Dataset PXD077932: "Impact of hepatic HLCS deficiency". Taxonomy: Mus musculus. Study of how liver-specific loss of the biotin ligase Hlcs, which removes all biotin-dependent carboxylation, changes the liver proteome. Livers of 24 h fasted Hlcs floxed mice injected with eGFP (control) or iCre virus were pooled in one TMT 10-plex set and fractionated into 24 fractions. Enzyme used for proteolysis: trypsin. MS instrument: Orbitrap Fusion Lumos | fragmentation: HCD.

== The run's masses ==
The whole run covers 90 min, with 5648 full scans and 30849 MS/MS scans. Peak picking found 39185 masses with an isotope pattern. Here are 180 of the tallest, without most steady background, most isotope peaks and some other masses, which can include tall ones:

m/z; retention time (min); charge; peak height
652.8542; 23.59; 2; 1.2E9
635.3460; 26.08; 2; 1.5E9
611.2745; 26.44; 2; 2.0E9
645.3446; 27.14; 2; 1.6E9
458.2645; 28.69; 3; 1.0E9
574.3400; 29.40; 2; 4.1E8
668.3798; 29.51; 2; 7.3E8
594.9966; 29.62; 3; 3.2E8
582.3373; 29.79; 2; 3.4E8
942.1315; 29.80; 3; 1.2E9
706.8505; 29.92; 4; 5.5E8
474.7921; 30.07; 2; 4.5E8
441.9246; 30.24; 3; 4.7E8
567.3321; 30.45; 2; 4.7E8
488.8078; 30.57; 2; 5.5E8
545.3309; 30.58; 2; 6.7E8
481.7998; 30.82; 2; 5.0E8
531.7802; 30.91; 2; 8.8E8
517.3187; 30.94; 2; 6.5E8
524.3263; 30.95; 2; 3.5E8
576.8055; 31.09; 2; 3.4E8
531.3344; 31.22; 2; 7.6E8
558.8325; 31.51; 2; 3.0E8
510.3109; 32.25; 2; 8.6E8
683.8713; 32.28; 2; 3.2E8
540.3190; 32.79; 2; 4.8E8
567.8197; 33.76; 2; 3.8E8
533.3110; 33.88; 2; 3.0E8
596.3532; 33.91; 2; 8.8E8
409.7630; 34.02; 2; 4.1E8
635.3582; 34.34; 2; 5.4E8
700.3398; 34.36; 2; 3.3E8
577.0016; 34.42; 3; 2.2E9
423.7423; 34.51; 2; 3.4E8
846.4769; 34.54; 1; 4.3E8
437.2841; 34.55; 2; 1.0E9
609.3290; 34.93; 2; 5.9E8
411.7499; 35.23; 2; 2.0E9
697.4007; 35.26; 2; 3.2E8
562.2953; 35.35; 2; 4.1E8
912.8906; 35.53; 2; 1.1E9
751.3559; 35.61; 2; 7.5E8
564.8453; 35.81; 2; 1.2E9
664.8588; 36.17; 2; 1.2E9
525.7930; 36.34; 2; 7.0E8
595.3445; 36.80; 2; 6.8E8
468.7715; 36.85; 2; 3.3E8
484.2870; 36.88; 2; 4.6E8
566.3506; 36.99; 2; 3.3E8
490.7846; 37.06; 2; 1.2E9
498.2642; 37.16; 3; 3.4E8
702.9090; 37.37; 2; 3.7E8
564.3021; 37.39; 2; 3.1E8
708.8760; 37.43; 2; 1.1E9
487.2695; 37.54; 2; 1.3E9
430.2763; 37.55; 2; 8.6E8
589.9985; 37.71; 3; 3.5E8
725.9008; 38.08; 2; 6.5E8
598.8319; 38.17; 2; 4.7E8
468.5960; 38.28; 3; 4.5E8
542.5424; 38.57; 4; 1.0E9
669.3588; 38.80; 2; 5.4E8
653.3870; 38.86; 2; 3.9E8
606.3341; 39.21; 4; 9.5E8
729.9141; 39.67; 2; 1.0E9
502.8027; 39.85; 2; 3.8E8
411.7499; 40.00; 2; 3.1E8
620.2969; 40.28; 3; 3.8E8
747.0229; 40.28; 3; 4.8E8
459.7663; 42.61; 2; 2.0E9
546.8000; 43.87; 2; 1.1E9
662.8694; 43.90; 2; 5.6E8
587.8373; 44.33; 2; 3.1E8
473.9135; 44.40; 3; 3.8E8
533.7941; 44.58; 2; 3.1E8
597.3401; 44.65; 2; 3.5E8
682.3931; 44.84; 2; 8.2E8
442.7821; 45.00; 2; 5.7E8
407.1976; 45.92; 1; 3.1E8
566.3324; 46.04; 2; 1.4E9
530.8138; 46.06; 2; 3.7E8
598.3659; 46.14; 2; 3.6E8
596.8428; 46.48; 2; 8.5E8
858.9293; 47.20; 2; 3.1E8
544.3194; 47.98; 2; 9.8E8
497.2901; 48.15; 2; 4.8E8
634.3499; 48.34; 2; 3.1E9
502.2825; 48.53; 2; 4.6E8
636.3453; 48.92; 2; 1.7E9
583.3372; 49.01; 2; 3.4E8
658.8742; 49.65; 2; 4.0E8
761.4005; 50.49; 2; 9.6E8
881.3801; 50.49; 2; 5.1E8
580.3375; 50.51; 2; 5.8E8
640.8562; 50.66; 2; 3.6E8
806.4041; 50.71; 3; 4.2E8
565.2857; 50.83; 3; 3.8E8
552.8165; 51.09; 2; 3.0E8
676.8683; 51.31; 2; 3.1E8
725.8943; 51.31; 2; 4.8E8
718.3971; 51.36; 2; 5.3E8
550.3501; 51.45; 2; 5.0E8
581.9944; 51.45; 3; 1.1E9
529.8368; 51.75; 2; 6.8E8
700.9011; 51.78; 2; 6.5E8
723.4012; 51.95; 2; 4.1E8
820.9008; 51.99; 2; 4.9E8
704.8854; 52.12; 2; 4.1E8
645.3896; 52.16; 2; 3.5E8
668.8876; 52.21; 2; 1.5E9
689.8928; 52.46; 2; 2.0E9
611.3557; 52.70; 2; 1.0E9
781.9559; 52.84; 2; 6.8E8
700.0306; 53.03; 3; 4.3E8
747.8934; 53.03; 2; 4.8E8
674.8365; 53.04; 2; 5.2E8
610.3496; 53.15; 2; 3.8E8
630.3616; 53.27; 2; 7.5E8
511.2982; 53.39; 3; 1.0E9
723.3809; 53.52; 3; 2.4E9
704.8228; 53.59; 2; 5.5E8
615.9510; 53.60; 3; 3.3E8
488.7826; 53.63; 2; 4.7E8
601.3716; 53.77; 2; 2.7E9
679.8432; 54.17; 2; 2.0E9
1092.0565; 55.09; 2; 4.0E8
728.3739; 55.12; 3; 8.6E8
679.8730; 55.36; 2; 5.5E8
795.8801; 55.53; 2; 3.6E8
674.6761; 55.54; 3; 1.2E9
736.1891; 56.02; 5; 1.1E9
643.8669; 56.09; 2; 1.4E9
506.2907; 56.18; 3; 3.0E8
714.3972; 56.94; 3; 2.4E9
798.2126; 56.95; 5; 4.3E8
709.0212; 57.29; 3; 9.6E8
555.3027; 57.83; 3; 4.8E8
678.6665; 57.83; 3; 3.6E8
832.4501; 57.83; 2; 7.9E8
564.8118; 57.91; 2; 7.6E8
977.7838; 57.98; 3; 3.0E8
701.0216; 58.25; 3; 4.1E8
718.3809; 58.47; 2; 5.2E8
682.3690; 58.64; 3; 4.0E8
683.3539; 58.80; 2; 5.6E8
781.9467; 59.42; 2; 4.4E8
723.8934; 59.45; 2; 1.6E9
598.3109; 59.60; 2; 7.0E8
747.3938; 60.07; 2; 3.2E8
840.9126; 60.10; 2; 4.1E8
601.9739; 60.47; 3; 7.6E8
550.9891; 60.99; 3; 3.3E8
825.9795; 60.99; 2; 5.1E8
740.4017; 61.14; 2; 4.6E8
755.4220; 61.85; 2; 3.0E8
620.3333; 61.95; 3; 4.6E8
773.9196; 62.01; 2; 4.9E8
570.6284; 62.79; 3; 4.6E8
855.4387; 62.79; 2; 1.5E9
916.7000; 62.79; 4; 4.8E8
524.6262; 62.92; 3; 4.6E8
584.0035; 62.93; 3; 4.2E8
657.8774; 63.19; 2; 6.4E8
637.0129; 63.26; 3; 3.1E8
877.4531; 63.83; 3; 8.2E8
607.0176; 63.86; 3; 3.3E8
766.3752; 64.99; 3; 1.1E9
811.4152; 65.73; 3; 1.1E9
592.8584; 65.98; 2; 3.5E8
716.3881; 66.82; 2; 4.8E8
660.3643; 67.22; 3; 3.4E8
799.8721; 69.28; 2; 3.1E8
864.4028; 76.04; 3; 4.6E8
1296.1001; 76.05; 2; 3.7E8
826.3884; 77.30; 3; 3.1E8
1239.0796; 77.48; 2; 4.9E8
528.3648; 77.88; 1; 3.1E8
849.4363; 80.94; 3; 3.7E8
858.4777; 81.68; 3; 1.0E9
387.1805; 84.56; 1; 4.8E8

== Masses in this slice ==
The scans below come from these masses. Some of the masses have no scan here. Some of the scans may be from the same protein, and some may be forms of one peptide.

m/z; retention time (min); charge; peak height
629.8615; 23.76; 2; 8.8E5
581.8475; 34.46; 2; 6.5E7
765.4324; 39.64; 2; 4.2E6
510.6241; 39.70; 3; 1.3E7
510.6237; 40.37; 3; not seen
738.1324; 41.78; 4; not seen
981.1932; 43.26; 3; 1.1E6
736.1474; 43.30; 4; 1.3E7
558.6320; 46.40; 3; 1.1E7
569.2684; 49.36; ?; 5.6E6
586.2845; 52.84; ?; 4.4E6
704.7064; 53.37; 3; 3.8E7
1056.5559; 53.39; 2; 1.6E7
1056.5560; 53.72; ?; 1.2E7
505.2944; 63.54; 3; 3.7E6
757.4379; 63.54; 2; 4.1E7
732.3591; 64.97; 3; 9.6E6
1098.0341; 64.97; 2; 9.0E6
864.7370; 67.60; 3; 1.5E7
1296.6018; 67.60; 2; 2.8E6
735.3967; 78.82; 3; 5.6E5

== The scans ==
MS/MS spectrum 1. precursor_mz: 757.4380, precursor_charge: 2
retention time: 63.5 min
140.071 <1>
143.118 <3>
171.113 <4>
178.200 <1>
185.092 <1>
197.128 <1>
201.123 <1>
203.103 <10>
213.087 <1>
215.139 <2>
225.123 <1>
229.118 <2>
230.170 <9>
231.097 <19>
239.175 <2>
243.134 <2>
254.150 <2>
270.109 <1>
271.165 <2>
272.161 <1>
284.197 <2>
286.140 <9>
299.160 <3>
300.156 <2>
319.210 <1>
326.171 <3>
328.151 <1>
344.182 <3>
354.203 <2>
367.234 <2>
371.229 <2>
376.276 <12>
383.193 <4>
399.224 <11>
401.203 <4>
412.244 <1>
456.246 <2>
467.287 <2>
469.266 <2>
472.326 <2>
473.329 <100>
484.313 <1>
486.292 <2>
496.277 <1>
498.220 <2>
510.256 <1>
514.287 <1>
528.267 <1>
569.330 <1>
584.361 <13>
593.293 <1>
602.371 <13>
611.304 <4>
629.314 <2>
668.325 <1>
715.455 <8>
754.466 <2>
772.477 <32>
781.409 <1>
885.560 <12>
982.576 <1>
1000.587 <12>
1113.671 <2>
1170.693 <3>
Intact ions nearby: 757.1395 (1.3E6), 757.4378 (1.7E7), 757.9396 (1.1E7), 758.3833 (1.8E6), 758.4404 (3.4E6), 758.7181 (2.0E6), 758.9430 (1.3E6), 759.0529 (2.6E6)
Marked peaks: y1 376.276, y2 473.329, y3 602.371, y4 715.455, y5 772.477, y6 885.560, y7 1000.587, y8 1113.671, y9 1170.693, b2 231.097, b3 344.182, b4 401.203, b5 514.287, b6 629.314, y3-18 584.361, y5-18 754.466, y7-18 982.576, b2-18 213.087, b3-18 326.171, b4-18 383.193, b5-18 496.277, b6-18 611.304, b8-18 781.409, a2 203.103, a5 486.292, LG-28 internal 143.118, LG internal 171.113, LD-28 internal 201.123, EL-28 internal 215.139, EL-18 internal 225.123, LD internal 229.118, EL internal 243.134, LGL internal 284.197, GLD internal 286.140, ELG internal 300.156, LGLD internal 399.224, tag ion 230.170
Proposed sequence: TELGLDLGLEPK[TMT6plex]
Assignment confidence: 99%
Next best: nothing close

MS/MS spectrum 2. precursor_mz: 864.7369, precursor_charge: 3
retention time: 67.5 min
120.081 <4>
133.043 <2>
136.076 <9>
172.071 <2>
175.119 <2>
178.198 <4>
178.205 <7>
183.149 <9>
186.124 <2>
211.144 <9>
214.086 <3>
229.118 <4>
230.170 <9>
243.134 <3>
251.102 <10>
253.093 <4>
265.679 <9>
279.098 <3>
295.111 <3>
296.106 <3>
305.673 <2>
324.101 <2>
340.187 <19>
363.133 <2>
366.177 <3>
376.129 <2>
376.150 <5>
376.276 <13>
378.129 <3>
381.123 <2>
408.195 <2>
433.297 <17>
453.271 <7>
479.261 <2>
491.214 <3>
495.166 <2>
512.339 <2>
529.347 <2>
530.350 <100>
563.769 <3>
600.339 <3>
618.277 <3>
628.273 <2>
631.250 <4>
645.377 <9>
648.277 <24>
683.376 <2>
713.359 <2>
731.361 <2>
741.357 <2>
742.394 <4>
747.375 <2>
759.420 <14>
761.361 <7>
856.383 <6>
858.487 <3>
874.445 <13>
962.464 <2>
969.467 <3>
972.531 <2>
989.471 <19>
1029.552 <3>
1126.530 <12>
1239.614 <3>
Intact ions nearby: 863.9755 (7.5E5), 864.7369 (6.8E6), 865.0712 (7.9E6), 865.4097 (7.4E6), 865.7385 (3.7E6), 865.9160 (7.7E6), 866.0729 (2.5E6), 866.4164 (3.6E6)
Marked peaks: y1 376.276, y2 433.297, y3 530.350, y3^2 265.679, y4 645.377, y5 759.420, y6 858.487, y7 972.531, y8 1029.552, b2 279.098, b3 376.150, b5 618.277, b6 731.361, y3-18 512.339, y5-17 742.394, a2 251.102, GN internal 172.071, PL-28 internal 183.149, PL internal 211.144, LE internal 243.134, FM[Oxidation] internal 295.111, C[Carbamidomethyl]Y-28 internal 296.106, C[Carbamidomethyl]Y internal 324.101, PLE internal 340.187, M[Oxidation]SQ internal 363.133, SQC[Carbamidomethyl] internal 376.129, C[Carbamidomethyl]YG internal 381.123, LFM[Oxidation] internal 408.195, PLEL internal 453.271, C[Carbamidomethyl]YGN internal 495.166, PLELF internal 600.339, PLELFM[Oxidation] internal 747.375, immonium F 120.081, immonium C(cam) 133.043, immonium Y 136.076, tag ion 230.170
Proposed sequence: DYPLELFM[Oxidation]SQC[Carbamidomethyl]YGNVNDPGK[TMT6plex]
Assignment confidence: 99%
Next best: nothing close

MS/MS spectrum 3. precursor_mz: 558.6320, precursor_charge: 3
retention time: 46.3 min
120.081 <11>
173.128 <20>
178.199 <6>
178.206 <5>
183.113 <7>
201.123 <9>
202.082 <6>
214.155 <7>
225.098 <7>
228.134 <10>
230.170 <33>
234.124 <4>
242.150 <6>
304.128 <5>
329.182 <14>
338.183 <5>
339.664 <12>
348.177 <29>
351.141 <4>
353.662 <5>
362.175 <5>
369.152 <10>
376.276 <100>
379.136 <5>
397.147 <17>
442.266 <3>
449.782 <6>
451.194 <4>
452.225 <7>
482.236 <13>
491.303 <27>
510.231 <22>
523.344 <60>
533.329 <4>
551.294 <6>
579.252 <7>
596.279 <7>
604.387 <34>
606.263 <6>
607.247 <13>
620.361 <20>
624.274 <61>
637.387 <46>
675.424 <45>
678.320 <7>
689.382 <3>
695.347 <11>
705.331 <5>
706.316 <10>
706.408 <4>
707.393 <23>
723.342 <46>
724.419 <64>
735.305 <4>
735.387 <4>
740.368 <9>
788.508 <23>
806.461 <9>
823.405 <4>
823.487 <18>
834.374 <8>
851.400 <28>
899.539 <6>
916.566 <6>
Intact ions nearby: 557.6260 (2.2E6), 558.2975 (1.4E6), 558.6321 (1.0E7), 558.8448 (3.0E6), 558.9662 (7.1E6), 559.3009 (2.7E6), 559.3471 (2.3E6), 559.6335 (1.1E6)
Marked peaks: y1 376.276, y2 523.344, y3 637.387, y4 724.419, y5 823.487, b4 397.147, b5 510.231, b6 624.274, b7 723.342, b7^2 362.175, b8 851.400, y3-17 620.361, y4-18 706.408, y4-17 707.393, y5-17 806.461, b4-18 379.136, b6-18 606.263, b6-17 607.247, b6-17^2 304.128, b7-18 705.331, b7-17 706.316, b7-17^2 353.662, b8-17 834.374, a4 369.152, a5 482.236, a6 596.279, a7 695.347, a8 823.405, SN internal 202.082, SH internal 225.098, LN internal 228.134, SHL internal 338.183, SHLN internal 452.225, immonium F 120.081, tag ion 230.170
Proposed sequence: GDSHLNVQVSNFK[TMT6plex]
Assignment confidence: 99%
Next best: nothing close

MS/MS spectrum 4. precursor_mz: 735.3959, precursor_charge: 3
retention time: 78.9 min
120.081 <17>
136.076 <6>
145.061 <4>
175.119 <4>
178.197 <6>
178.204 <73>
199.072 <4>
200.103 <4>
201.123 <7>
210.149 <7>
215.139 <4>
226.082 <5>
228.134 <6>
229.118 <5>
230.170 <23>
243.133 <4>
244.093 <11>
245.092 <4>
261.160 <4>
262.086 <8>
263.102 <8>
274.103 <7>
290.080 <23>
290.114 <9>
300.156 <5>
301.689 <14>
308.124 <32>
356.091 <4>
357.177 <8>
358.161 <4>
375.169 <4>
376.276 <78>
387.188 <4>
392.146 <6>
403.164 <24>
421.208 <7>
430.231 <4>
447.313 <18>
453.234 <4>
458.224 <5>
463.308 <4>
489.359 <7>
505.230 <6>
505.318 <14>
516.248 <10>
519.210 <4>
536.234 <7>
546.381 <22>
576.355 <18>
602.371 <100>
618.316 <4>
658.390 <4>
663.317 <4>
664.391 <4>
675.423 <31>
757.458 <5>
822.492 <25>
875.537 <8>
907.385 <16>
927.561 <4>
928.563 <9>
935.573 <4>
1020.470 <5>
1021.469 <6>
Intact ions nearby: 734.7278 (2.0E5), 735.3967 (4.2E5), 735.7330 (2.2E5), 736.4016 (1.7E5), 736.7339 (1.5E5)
Marked peaks: y1 376.276, y2 505.318, y3 602.371, y3^2 301.689, b2 290.080, b3 403.164, b4 516.248, b5 663.317, b7 907.385, b8 1020.470, a2 262.086, a3 375.169, LNE internal 357.177, EDL internal 358.161, FED internal 392.146, LFED internal 505.230, immonium F 120.081, tag ion 230.170
Proposed sequence: C[Carbamidomethyl]EILFEDLLLNEIPEK[TMT6plex]
Assignment confidence: 99%
Next best: nothing close

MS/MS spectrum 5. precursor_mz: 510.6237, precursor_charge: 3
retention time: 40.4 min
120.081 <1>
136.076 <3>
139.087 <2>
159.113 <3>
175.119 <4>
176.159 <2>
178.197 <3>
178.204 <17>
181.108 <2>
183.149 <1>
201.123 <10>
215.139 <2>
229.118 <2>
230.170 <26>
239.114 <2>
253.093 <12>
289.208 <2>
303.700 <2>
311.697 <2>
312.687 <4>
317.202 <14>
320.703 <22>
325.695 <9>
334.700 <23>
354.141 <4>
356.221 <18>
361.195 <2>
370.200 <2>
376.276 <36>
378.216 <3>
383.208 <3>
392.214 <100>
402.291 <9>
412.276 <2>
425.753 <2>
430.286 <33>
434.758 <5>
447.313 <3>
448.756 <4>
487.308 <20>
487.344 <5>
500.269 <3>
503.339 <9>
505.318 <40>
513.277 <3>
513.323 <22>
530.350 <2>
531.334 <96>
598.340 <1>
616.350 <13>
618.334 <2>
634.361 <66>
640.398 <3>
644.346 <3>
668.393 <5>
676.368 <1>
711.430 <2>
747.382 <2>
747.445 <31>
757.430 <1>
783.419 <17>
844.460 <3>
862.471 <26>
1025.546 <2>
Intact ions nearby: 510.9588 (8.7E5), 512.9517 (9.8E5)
Marked peaks: y1 376.276, y2 505.318, y3 634.361, y4 747.445, y5 862.471, y6^2 500.269, b1 317.202, b2 430.286, b3 531.334, b4 668.393, b4^2 334.700, b5 783.419, b5^2 392.214, b6^2 448.756, b7 1025.546, b7^2 513.277, y2-18 487.308, y3-18 616.350, y5-18 844.460, b2-18 412.276, b3-18 513.323, b4-18^2 325.695, b5-18^2 383.208, a1 289.208, a2 402.291, a3 503.339, a4 640.398, DI-28 internal 201.123, IT internal 215.139, DI internal 229.118, TH internal 239.114, HD internal 253.093, THD internal 354.141, tag ion 230.170
Proposed sequence: [TMT6plex]-SITHDIEEK[TMT6plex]
Assignment confidence: 99%
Next best: nothing close

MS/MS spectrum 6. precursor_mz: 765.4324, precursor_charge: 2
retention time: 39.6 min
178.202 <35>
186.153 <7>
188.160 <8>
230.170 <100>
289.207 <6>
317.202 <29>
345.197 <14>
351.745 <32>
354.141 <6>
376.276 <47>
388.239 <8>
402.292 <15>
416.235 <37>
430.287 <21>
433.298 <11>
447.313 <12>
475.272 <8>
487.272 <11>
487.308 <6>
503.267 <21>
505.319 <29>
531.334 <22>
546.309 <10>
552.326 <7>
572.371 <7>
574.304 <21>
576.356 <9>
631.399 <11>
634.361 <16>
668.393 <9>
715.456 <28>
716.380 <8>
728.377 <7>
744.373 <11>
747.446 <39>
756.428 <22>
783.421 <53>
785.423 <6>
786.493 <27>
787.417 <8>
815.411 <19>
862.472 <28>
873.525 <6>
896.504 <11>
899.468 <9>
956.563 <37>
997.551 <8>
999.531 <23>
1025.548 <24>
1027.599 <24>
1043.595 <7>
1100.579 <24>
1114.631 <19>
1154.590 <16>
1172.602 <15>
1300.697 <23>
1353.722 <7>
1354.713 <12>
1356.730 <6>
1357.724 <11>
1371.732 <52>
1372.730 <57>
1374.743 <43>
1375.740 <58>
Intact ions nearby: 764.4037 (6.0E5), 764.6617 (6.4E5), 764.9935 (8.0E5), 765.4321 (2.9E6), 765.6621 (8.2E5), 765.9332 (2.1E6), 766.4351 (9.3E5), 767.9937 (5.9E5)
The same neutral mass as scan 5, at another charge. Shared peaks include scan 5's b4, b5, b7, y1, y2, y3, y4 and y5.
Marked peaks: y1 376.276, y2 505.319, y3 634.361, y4 747.446, y5 862.472, y6 999.531, y7 1100.579, b1 317.202, b2 430.287, b3 531.334, b4 668.393, b5 783.421, b6 896.504, b7 1025.548, b8 1154.590, y2-18 487.308, a1 289.207, a2 402.292, a7 997.551, prec-18^2 756.428, THD internal 354.141, tag ion 230.170
Proposed sequence: [TMT6plex]-SITHDIEEK[TMT6plex]
Assignment confidence: 99%
Next best: nothing close

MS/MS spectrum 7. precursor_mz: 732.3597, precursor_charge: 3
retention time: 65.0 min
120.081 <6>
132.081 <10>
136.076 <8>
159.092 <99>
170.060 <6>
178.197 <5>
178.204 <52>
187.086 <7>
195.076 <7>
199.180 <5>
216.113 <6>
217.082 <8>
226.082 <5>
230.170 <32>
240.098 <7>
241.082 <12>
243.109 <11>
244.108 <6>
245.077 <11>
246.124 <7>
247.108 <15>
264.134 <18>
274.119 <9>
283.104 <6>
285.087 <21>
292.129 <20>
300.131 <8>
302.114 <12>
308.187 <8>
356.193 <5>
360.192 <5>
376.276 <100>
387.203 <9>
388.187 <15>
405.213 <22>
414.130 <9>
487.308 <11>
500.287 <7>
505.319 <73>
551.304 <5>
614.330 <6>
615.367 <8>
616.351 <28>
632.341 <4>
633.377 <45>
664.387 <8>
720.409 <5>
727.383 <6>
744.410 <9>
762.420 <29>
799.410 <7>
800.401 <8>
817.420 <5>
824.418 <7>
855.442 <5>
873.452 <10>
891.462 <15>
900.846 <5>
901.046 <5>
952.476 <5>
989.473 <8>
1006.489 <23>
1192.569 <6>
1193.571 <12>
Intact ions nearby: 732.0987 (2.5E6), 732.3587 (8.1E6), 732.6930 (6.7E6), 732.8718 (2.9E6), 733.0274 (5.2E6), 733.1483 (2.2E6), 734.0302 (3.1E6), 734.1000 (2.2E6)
Marked peaks: y1 376.276, y2 505.319, y3 633.377, y4 762.420, y5 891.462, y6 1006.489, y7 1192.569, y13^2 952.476, b2 292.129, b3 405.213, b5 632.341, b7 817.420, y2-18 487.308, y3-18 615.367, y3-17 616.351, y3-18^2 308.187, y4-18 744.410, y5-18 873.452, b2-18 274.119, b3-18 387.203, b3-17 388.187, b4-18 500.287, b5-18 614.330, b7-18 799.410, b7-17 800.401, a2 264.134, GW-28 internal 216.113, DE-28 internal 217.082, NQ internal 243.109, GW internal 244.108, DE internal 245.077, NQG internal 300.131, WD internal 302.114, LNQ internal 356.193, immonium Y 136.076, immonium W 159.092, tag ion 230.170
Proposed sequence: QYLLNQGWWDEEQEK[TMT6plex]
Assignment confidence: 99%
Next best: nothing close

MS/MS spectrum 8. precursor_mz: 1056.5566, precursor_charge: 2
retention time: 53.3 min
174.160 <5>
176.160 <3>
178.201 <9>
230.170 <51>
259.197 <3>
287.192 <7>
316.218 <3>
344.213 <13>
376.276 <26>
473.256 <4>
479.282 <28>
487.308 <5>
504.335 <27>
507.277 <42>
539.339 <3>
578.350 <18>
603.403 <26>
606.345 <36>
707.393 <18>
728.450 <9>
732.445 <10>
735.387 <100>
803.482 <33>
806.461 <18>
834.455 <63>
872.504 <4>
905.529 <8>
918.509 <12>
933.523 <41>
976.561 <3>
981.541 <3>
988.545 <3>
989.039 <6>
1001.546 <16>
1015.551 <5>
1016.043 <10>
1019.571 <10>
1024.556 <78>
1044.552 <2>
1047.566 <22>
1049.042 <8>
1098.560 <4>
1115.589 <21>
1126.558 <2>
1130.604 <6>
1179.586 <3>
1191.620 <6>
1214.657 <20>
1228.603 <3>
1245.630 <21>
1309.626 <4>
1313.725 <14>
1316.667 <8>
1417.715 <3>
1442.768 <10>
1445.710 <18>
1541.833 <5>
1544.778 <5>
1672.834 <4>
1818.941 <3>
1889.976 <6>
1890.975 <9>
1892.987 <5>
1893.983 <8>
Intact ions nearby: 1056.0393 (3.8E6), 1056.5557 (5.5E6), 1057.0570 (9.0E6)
Marked peaks: y1 376.276, y2 504.335, y3 603.403, y4 732.445, y5 803.482, y6 918.509, y8 1179.586, b1 287.192, b2 344.213, b3 507.277, b4 606.345, b5 735.387, b6 834.455, b7 933.523, b8 1047.566, b10 1309.626, y2-17 487.308, y7-64 1001.546, y8-64 1115.589, y9-64 1214.657, y10-64 1313.725, y11-64 1442.768, y12-64 1541.833, b9-64 1130.604, b10-64 1245.630, b11-64 1316.667, b12-64 1445.710, b13-64 1544.778, b14-64 1672.834, a1 259.197, a2 316.218, a3 479.282, a4 578.350, a5 707.393, a6 806.461, a7 905.529, a8 1019.571, prec-64^2 1024.556, tag ion 230.170
Proposed sequence: [TMT6plex]-GGYVEVVNM[Oxidation]DAEVQK[TMT6plex]
Assignment confidence: 99%
Next best: nothing close

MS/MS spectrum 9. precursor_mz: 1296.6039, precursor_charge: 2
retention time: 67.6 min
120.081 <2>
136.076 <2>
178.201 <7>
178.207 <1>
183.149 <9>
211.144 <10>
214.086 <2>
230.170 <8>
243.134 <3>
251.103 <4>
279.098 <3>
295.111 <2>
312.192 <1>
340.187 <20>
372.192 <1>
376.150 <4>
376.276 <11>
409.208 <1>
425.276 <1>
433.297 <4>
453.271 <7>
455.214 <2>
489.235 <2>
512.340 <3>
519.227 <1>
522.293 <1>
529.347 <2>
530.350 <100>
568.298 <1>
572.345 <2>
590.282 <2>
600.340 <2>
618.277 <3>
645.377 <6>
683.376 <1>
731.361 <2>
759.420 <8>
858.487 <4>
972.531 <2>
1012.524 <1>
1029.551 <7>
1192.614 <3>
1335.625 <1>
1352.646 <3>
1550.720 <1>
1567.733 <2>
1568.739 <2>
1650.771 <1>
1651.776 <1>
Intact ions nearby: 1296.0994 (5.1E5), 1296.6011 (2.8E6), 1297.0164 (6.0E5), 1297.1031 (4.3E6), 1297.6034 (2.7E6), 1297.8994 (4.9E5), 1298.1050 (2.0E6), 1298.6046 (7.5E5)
The same neutral mass as scan 2, at another charge and at about the same time. Shared peaks include that scan's y1, y2, y3, y4, y5, y6, y7 and y8.
Marked peaks: y1 376.276, y2 433.297, y3 530.350, y4 645.377, y5 759.420, y6 858.487, y7 972.531, y8 1029.551, y9 1192.614, y10 1352.646, y12 1567.733, b2 279.098, b3 376.150, b4 489.235, b5 618.277, b6 731.361, y3-18 512.340, y8-17 1012.524, y10-17 1335.625, y12-17 1550.720, y13-64 1650.771, a2 251.103, a5 590.282, PL-28 internal 183.149, PL internal 211.144, LE internal 243.134, FM[Oxidation] internal 295.111, PLE internal 340.187, PLEL internal 453.271, PLELF internal 600.340, immonium F 120.081, immonium Y 136.076, tag ion 230.170, y12+i 1568.739, y13-64+i 1651.776
Proposed sequence: DYPLELFM[Oxidation]SQC[Carbamidomethyl]YGNVNDPGK[TMT6plex]
Assignment confidence: 99%
Next best: nothing close

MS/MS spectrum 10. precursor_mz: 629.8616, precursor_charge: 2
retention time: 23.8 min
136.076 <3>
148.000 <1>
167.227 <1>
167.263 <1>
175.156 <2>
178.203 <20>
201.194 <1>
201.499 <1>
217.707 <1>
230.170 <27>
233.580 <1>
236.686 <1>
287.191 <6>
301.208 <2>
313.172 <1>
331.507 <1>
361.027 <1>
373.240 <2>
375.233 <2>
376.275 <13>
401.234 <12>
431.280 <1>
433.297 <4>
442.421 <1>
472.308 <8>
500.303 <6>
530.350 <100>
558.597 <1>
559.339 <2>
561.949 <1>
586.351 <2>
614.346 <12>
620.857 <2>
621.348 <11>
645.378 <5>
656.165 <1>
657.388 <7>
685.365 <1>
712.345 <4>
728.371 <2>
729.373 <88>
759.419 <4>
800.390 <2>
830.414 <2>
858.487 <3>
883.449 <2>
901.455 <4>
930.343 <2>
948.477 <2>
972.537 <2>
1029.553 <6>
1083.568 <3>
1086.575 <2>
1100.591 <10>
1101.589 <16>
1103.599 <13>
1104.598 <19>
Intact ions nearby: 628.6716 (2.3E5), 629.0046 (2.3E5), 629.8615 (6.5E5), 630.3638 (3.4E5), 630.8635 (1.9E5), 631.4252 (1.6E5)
Compared with scan 2, the neutral mass is about 1333.48 Da lighter. The peaks in common include that scan's y1, y2, y3, y4, y5, y6 and y7.
Marked peaks: y1 376.275, y2 433.297, y3 530.350, y4 645.378, y5 759.419, y6 858.487, y7 972.537, b1 287.191, b2 401.234, b3 500.303, b4 614.346, b5 729.373, b7 883.449, b5-17 712.345, a2 373.240, a3 472.308, a4 586.351, prec-18^2 620.857, prec-17^2 621.348, tag ion 230.170
Proposed sequence: [TMT6plex]-GNVNDPGK[TMT6plex]
Assignment confidence: 99%
Next best: nothing close

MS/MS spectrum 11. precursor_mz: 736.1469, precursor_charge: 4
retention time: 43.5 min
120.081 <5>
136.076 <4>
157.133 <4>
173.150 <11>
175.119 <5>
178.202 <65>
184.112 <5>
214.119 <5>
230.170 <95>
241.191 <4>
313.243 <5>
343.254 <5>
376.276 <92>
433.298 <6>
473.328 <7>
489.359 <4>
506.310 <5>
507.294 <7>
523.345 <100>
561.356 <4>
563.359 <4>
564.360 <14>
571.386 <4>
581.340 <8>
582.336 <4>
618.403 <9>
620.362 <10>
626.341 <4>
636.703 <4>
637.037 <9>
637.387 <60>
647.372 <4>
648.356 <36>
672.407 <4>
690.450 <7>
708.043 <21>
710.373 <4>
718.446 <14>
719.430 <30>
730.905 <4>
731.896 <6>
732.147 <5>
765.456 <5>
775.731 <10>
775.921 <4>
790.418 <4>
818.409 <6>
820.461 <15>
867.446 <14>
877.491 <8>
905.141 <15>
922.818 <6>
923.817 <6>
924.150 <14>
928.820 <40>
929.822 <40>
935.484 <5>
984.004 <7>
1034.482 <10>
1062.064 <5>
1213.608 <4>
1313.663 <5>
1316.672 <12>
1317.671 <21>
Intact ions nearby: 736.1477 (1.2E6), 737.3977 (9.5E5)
Marked peaks: y1 376.276, y2 489.359, y3 618.403, y5 820.461, y6 935.484, y9^2 775.921, y10^3 636.703, b1 343.254, b6 790.418, b8 1034.482, b13^3 708.043, b16^3 818.409, prec-17^4 731.896, tag ion 230.170, y10^3+i 637.037, prec-17^4+i 732.147
Proposed sequence: [TMT6plex]-LSSGSEEDK[TMT6plex]K[TMT6plex]EEDSDEIK[TMT6plex]
Assignment confidence: 95%
Next best: nothing close

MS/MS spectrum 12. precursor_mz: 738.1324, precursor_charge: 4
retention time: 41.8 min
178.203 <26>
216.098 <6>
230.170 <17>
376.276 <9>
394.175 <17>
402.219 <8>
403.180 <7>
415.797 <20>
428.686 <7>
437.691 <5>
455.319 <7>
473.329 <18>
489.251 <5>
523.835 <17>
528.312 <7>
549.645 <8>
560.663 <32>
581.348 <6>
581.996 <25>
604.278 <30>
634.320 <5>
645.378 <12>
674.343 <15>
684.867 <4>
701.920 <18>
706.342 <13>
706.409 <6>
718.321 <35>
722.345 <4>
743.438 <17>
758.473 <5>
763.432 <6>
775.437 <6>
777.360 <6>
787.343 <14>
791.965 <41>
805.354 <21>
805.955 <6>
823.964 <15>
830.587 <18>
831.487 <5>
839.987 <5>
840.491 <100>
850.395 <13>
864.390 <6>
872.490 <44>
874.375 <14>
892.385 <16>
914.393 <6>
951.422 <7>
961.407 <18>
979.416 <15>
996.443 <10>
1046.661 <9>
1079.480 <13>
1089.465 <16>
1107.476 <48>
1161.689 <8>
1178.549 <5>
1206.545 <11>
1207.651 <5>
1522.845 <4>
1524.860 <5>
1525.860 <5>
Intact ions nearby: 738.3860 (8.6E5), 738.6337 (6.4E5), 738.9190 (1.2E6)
Marked peaks: y1 376.276, y2 473.329, y3 830.587, y3^2 415.797, y5 1046.661, y5^2 523.835, y6 1161.689, y6^2 581.348, y7^2 645.378, y8^2 701.920, y9^2 775.437, y10^2 823.964, y10^3 549.645, y11^2 872.490, y11^3 581.996, b2 402.219, b3 489.251, b4 604.278, b5 718.321, b6 805.354, b7 892.385, b8 979.416, b9 1107.476, b10 1206.545, y2-18 455.319, y9-64^2 743.438, y10-64^2 791.965, y11-64^2 840.491, b6-18 787.343, b7-18 874.375, b8-18 961.407, b9-18 1089.465, a6 777.360, a7 864.390, a8 951.422, a9 1079.480, a10 1178.549, SQ internal 216.098, tag ion 230.170
Proposed sequence: [TMT6plex]-GDSDNSSSQVPPM[Oxidation]LQDTDK[TMT6plex]PK[TMT6plex]
Assignment confidence: 99%
Next best: nothing close

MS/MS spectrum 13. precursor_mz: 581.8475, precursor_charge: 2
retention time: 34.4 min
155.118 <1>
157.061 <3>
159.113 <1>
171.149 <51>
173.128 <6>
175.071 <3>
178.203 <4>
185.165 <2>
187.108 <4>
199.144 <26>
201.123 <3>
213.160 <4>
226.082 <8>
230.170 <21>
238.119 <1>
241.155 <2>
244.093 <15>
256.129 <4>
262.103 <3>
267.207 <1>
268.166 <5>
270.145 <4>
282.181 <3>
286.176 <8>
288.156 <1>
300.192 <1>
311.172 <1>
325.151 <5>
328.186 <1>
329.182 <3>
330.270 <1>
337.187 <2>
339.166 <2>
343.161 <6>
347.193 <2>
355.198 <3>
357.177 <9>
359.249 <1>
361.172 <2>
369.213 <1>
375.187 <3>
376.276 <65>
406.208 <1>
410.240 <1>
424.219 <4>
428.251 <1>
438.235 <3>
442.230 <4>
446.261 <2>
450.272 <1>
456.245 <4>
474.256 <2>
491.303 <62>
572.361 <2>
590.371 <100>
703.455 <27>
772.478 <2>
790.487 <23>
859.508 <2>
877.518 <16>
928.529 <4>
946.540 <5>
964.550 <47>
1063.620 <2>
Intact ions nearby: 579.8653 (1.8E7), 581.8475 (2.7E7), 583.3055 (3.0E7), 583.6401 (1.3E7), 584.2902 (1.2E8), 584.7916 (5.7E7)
Marked peaks: y1 376.276, y2 491.303, y3 590.371, y4 703.455, y5 790.487, y6 877.518, y7 964.550, y8 1063.620, b2 199.144, b3 286.176, y1-17 359.249, y3-18 572.361, y5-18 772.478, y6-18 859.508, y7-18 946.540, b3-18 268.166, b4-18 355.198, b5-18 442.230, a2 171.149, SS-18 internal 157.061, VS-28 internal 159.113, SI-28 internal 173.128, SS internal 175.071, IV-28 internal 185.165, VS internal 187.108, SI internal 201.123, IV internal 213.160, SSS-18 internal 244.093, SSS internal 262.103, SSI-18 internal 270.145, SIV-18 internal 282.181, SSI internal 288.156, SIV internal 300.192, IVD internal 328.186, VSSS internal 361.172, SSSI internal 375.187, tag ion 230.170
Proposed sequence: VVSSSIVDK[TMT6plex]
Assignment confidence: 99%
Next best: nothing close

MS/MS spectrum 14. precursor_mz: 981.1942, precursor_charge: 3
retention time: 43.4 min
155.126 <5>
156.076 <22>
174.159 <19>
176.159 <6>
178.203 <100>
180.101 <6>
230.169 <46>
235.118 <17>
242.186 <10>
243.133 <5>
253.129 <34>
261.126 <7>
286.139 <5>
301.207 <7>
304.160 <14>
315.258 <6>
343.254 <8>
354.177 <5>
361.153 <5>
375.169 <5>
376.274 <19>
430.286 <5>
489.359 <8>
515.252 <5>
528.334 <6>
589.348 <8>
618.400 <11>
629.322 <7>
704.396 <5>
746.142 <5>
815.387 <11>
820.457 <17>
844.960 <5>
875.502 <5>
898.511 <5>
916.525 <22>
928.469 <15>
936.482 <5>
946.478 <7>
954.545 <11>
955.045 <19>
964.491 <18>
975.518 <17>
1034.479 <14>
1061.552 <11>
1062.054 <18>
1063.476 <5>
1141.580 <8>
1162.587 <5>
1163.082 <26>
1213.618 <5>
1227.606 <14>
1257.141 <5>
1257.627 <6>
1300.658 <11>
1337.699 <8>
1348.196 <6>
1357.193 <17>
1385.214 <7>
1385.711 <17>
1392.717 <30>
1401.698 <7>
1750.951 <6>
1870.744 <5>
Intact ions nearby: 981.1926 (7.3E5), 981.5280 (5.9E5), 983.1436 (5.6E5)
Same neutral mass as scan 11, in a different charge state and at about the same time. Shared peaks include that scan's b1, b8, y1, y2, y3 and y5.
Marked peaks: y1 376.274, y2 489.359, y3 618.400, y5 820.457, y10^2 954.545, b1 343.254, b2 430.286, b8 1034.479, b13^2 1061.552, b15^2 1162.587, a1 315.258, prec-17^3 975.518, tag ion 230.169, y10^2+i 955.045, b13^2+i 1062.054
Proposed sequence: [TMT6plex]-LSSGSEEDK[TMT6plex]K[TMT6plex]EEDSDEIK[TMT6plex]
Assignment confidence: 90%
Next best: nothing close

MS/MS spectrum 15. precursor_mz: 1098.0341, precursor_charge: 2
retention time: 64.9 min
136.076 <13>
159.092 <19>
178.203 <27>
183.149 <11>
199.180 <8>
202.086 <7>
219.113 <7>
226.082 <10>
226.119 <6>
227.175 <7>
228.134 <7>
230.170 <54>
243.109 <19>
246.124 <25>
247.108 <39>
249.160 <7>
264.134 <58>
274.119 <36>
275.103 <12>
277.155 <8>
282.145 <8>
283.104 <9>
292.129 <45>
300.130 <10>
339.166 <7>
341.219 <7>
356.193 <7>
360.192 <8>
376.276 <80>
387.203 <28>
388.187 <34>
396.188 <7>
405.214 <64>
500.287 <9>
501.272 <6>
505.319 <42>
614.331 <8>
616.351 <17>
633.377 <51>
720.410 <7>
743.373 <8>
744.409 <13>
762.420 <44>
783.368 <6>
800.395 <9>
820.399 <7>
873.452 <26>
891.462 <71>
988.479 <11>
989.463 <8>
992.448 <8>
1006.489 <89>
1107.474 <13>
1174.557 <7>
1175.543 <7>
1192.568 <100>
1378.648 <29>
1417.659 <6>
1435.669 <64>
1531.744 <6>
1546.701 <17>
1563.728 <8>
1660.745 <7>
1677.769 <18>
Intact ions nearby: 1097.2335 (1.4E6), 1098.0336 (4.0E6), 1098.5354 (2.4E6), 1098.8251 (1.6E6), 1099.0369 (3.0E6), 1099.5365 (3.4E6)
Same neutral mass as scan 7, at another charge and at about the same time. Shared peaks include scan 7's b3, y1, y2, y3, y4, y5, y6 and y7.
Marked peaks: y1 376.276, y2 505.319, y3 633.377, y4 762.420, y5 891.462, y6 1006.489, y7 1192.568, y8 1378.648, y9 1435.669, y10 1563.728, y11 1677.769, b2 292.129, b3 405.214, y3-17 616.351, y4-18 744.409, y5-18 873.452, y6-18 988.479, y6-17 989.463, y7-18 1174.557, y7-17 1175.543, y9-18 1417.659, y10-17 1546.701, y11-17 1660.745, b2-18 274.119, b2-17 275.103, b3-18 387.203, b3-17 388.187, b4-18 500.287, b4-17 501.272, b5-18 614.331, b6-17 743.373, b7-17 800.395, a2 264.134, LL-28 internal 199.180, LL internal 227.175, LN internal 228.134, NQ internal 243.109, YL-28 internal 249.160, YL internal 277.155, NQG internal 300.130, LLN internal 341.219, LNQ internal 356.193, immonium Y 136.076, immonium W 159.092, tag ion 230.170
Proposed sequence: QYLLNQGWWDEEQEK[TMT6plex]
Assignment confidence: 99%
Next best: nothing close

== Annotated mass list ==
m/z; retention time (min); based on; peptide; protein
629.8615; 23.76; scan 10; [TMT6plex]-GNVNDPGK[TMT6plex]; Bckdha
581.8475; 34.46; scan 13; VVSSSIVDK[TMT6plex]; Psmc6
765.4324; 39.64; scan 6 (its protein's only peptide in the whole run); [TMT6plex]-SITHDIEEK[TMT6plex]; Septin9 (rests on one peptide)
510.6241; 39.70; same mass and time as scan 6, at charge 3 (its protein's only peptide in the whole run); [TMT6plex]-SITHDIEEK[TMT6plex]; Septin9 (rests on one peptide)
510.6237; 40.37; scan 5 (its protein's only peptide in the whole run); [TMT6plex]-SITHDIEEK[TMT6plex]; Septin9 (rests on one peptide)
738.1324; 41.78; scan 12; [TMT6plex]-GDSDNSSSQVPPM[Oxidation]LQDTDK[TMT6plex]PK[TMT6plex]; Mtdh
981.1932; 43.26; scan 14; [TMT6plex]-LSSGSEEDK[TMT6plex]K[TMT6plex]EEDSDEIK[TMT6plex]; Chordc1
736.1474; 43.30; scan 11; [TMT6plex]-LSSGSEEDK[TMT6plex]K[TMT6plex]EEDSDEIK[TMT6plex]; Chordc1
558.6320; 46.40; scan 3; GDSHLNVQVSNFK[TMT6plex]; Mtdh
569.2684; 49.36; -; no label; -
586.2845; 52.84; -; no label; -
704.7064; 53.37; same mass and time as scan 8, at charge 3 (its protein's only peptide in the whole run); [TMT6plex]-GGYVEVVNM[Oxidation]DAEVQK[TMT6plex]; Gpt (rests on one peptide)
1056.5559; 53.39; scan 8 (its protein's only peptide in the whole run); [TMT6plex]-GGYVEVVNM[Oxidation]DAEVQK[TMT6plex]; Gpt (rests on one peptide)
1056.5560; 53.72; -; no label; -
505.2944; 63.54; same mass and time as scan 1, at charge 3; TELGLDLGLEPK[TMT6plex]; Mtdh
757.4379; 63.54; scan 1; TELGLDLGLEPK[TMT6plex]; Mtdh
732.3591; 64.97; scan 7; QYLLNQGWWDEEQEK[TMT6plex]; Bckdha
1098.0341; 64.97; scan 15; QYLLNQGWWDEEQEK[TMT6plex]; Bckdha
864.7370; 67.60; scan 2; DYPLELFM[Oxidation]SQC[Carbamidomethyl]YGNVNDPGK[TMT6plex]; Bckdha
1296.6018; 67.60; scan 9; DYPLELFM[Oxidation]SQC[Carbamidomethyl]YGNVNDPGK[TMT6plex]; Bckdha
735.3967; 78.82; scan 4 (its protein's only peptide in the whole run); C[Carbamidomethyl]EILFEDLLLNEIPEK[TMT6plex]; Odr4 (rests on one peptide)

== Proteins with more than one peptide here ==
- Scans 1, 3 and 12: 3 peptides of Protein LYRIC (Mtdh, Q80WJ7). These scans cover residues 34-45, 248-260 and 524-544 of its 579 residues.
- Scans 2, 7, 9, 10 and 15: 3 peptides of 2-oxoisovalerate dehydrogenase subunit alpha, mitochondrial (Bckdha, P50136). These scans cover residues 165-184 and 363-377 of its 442 residues.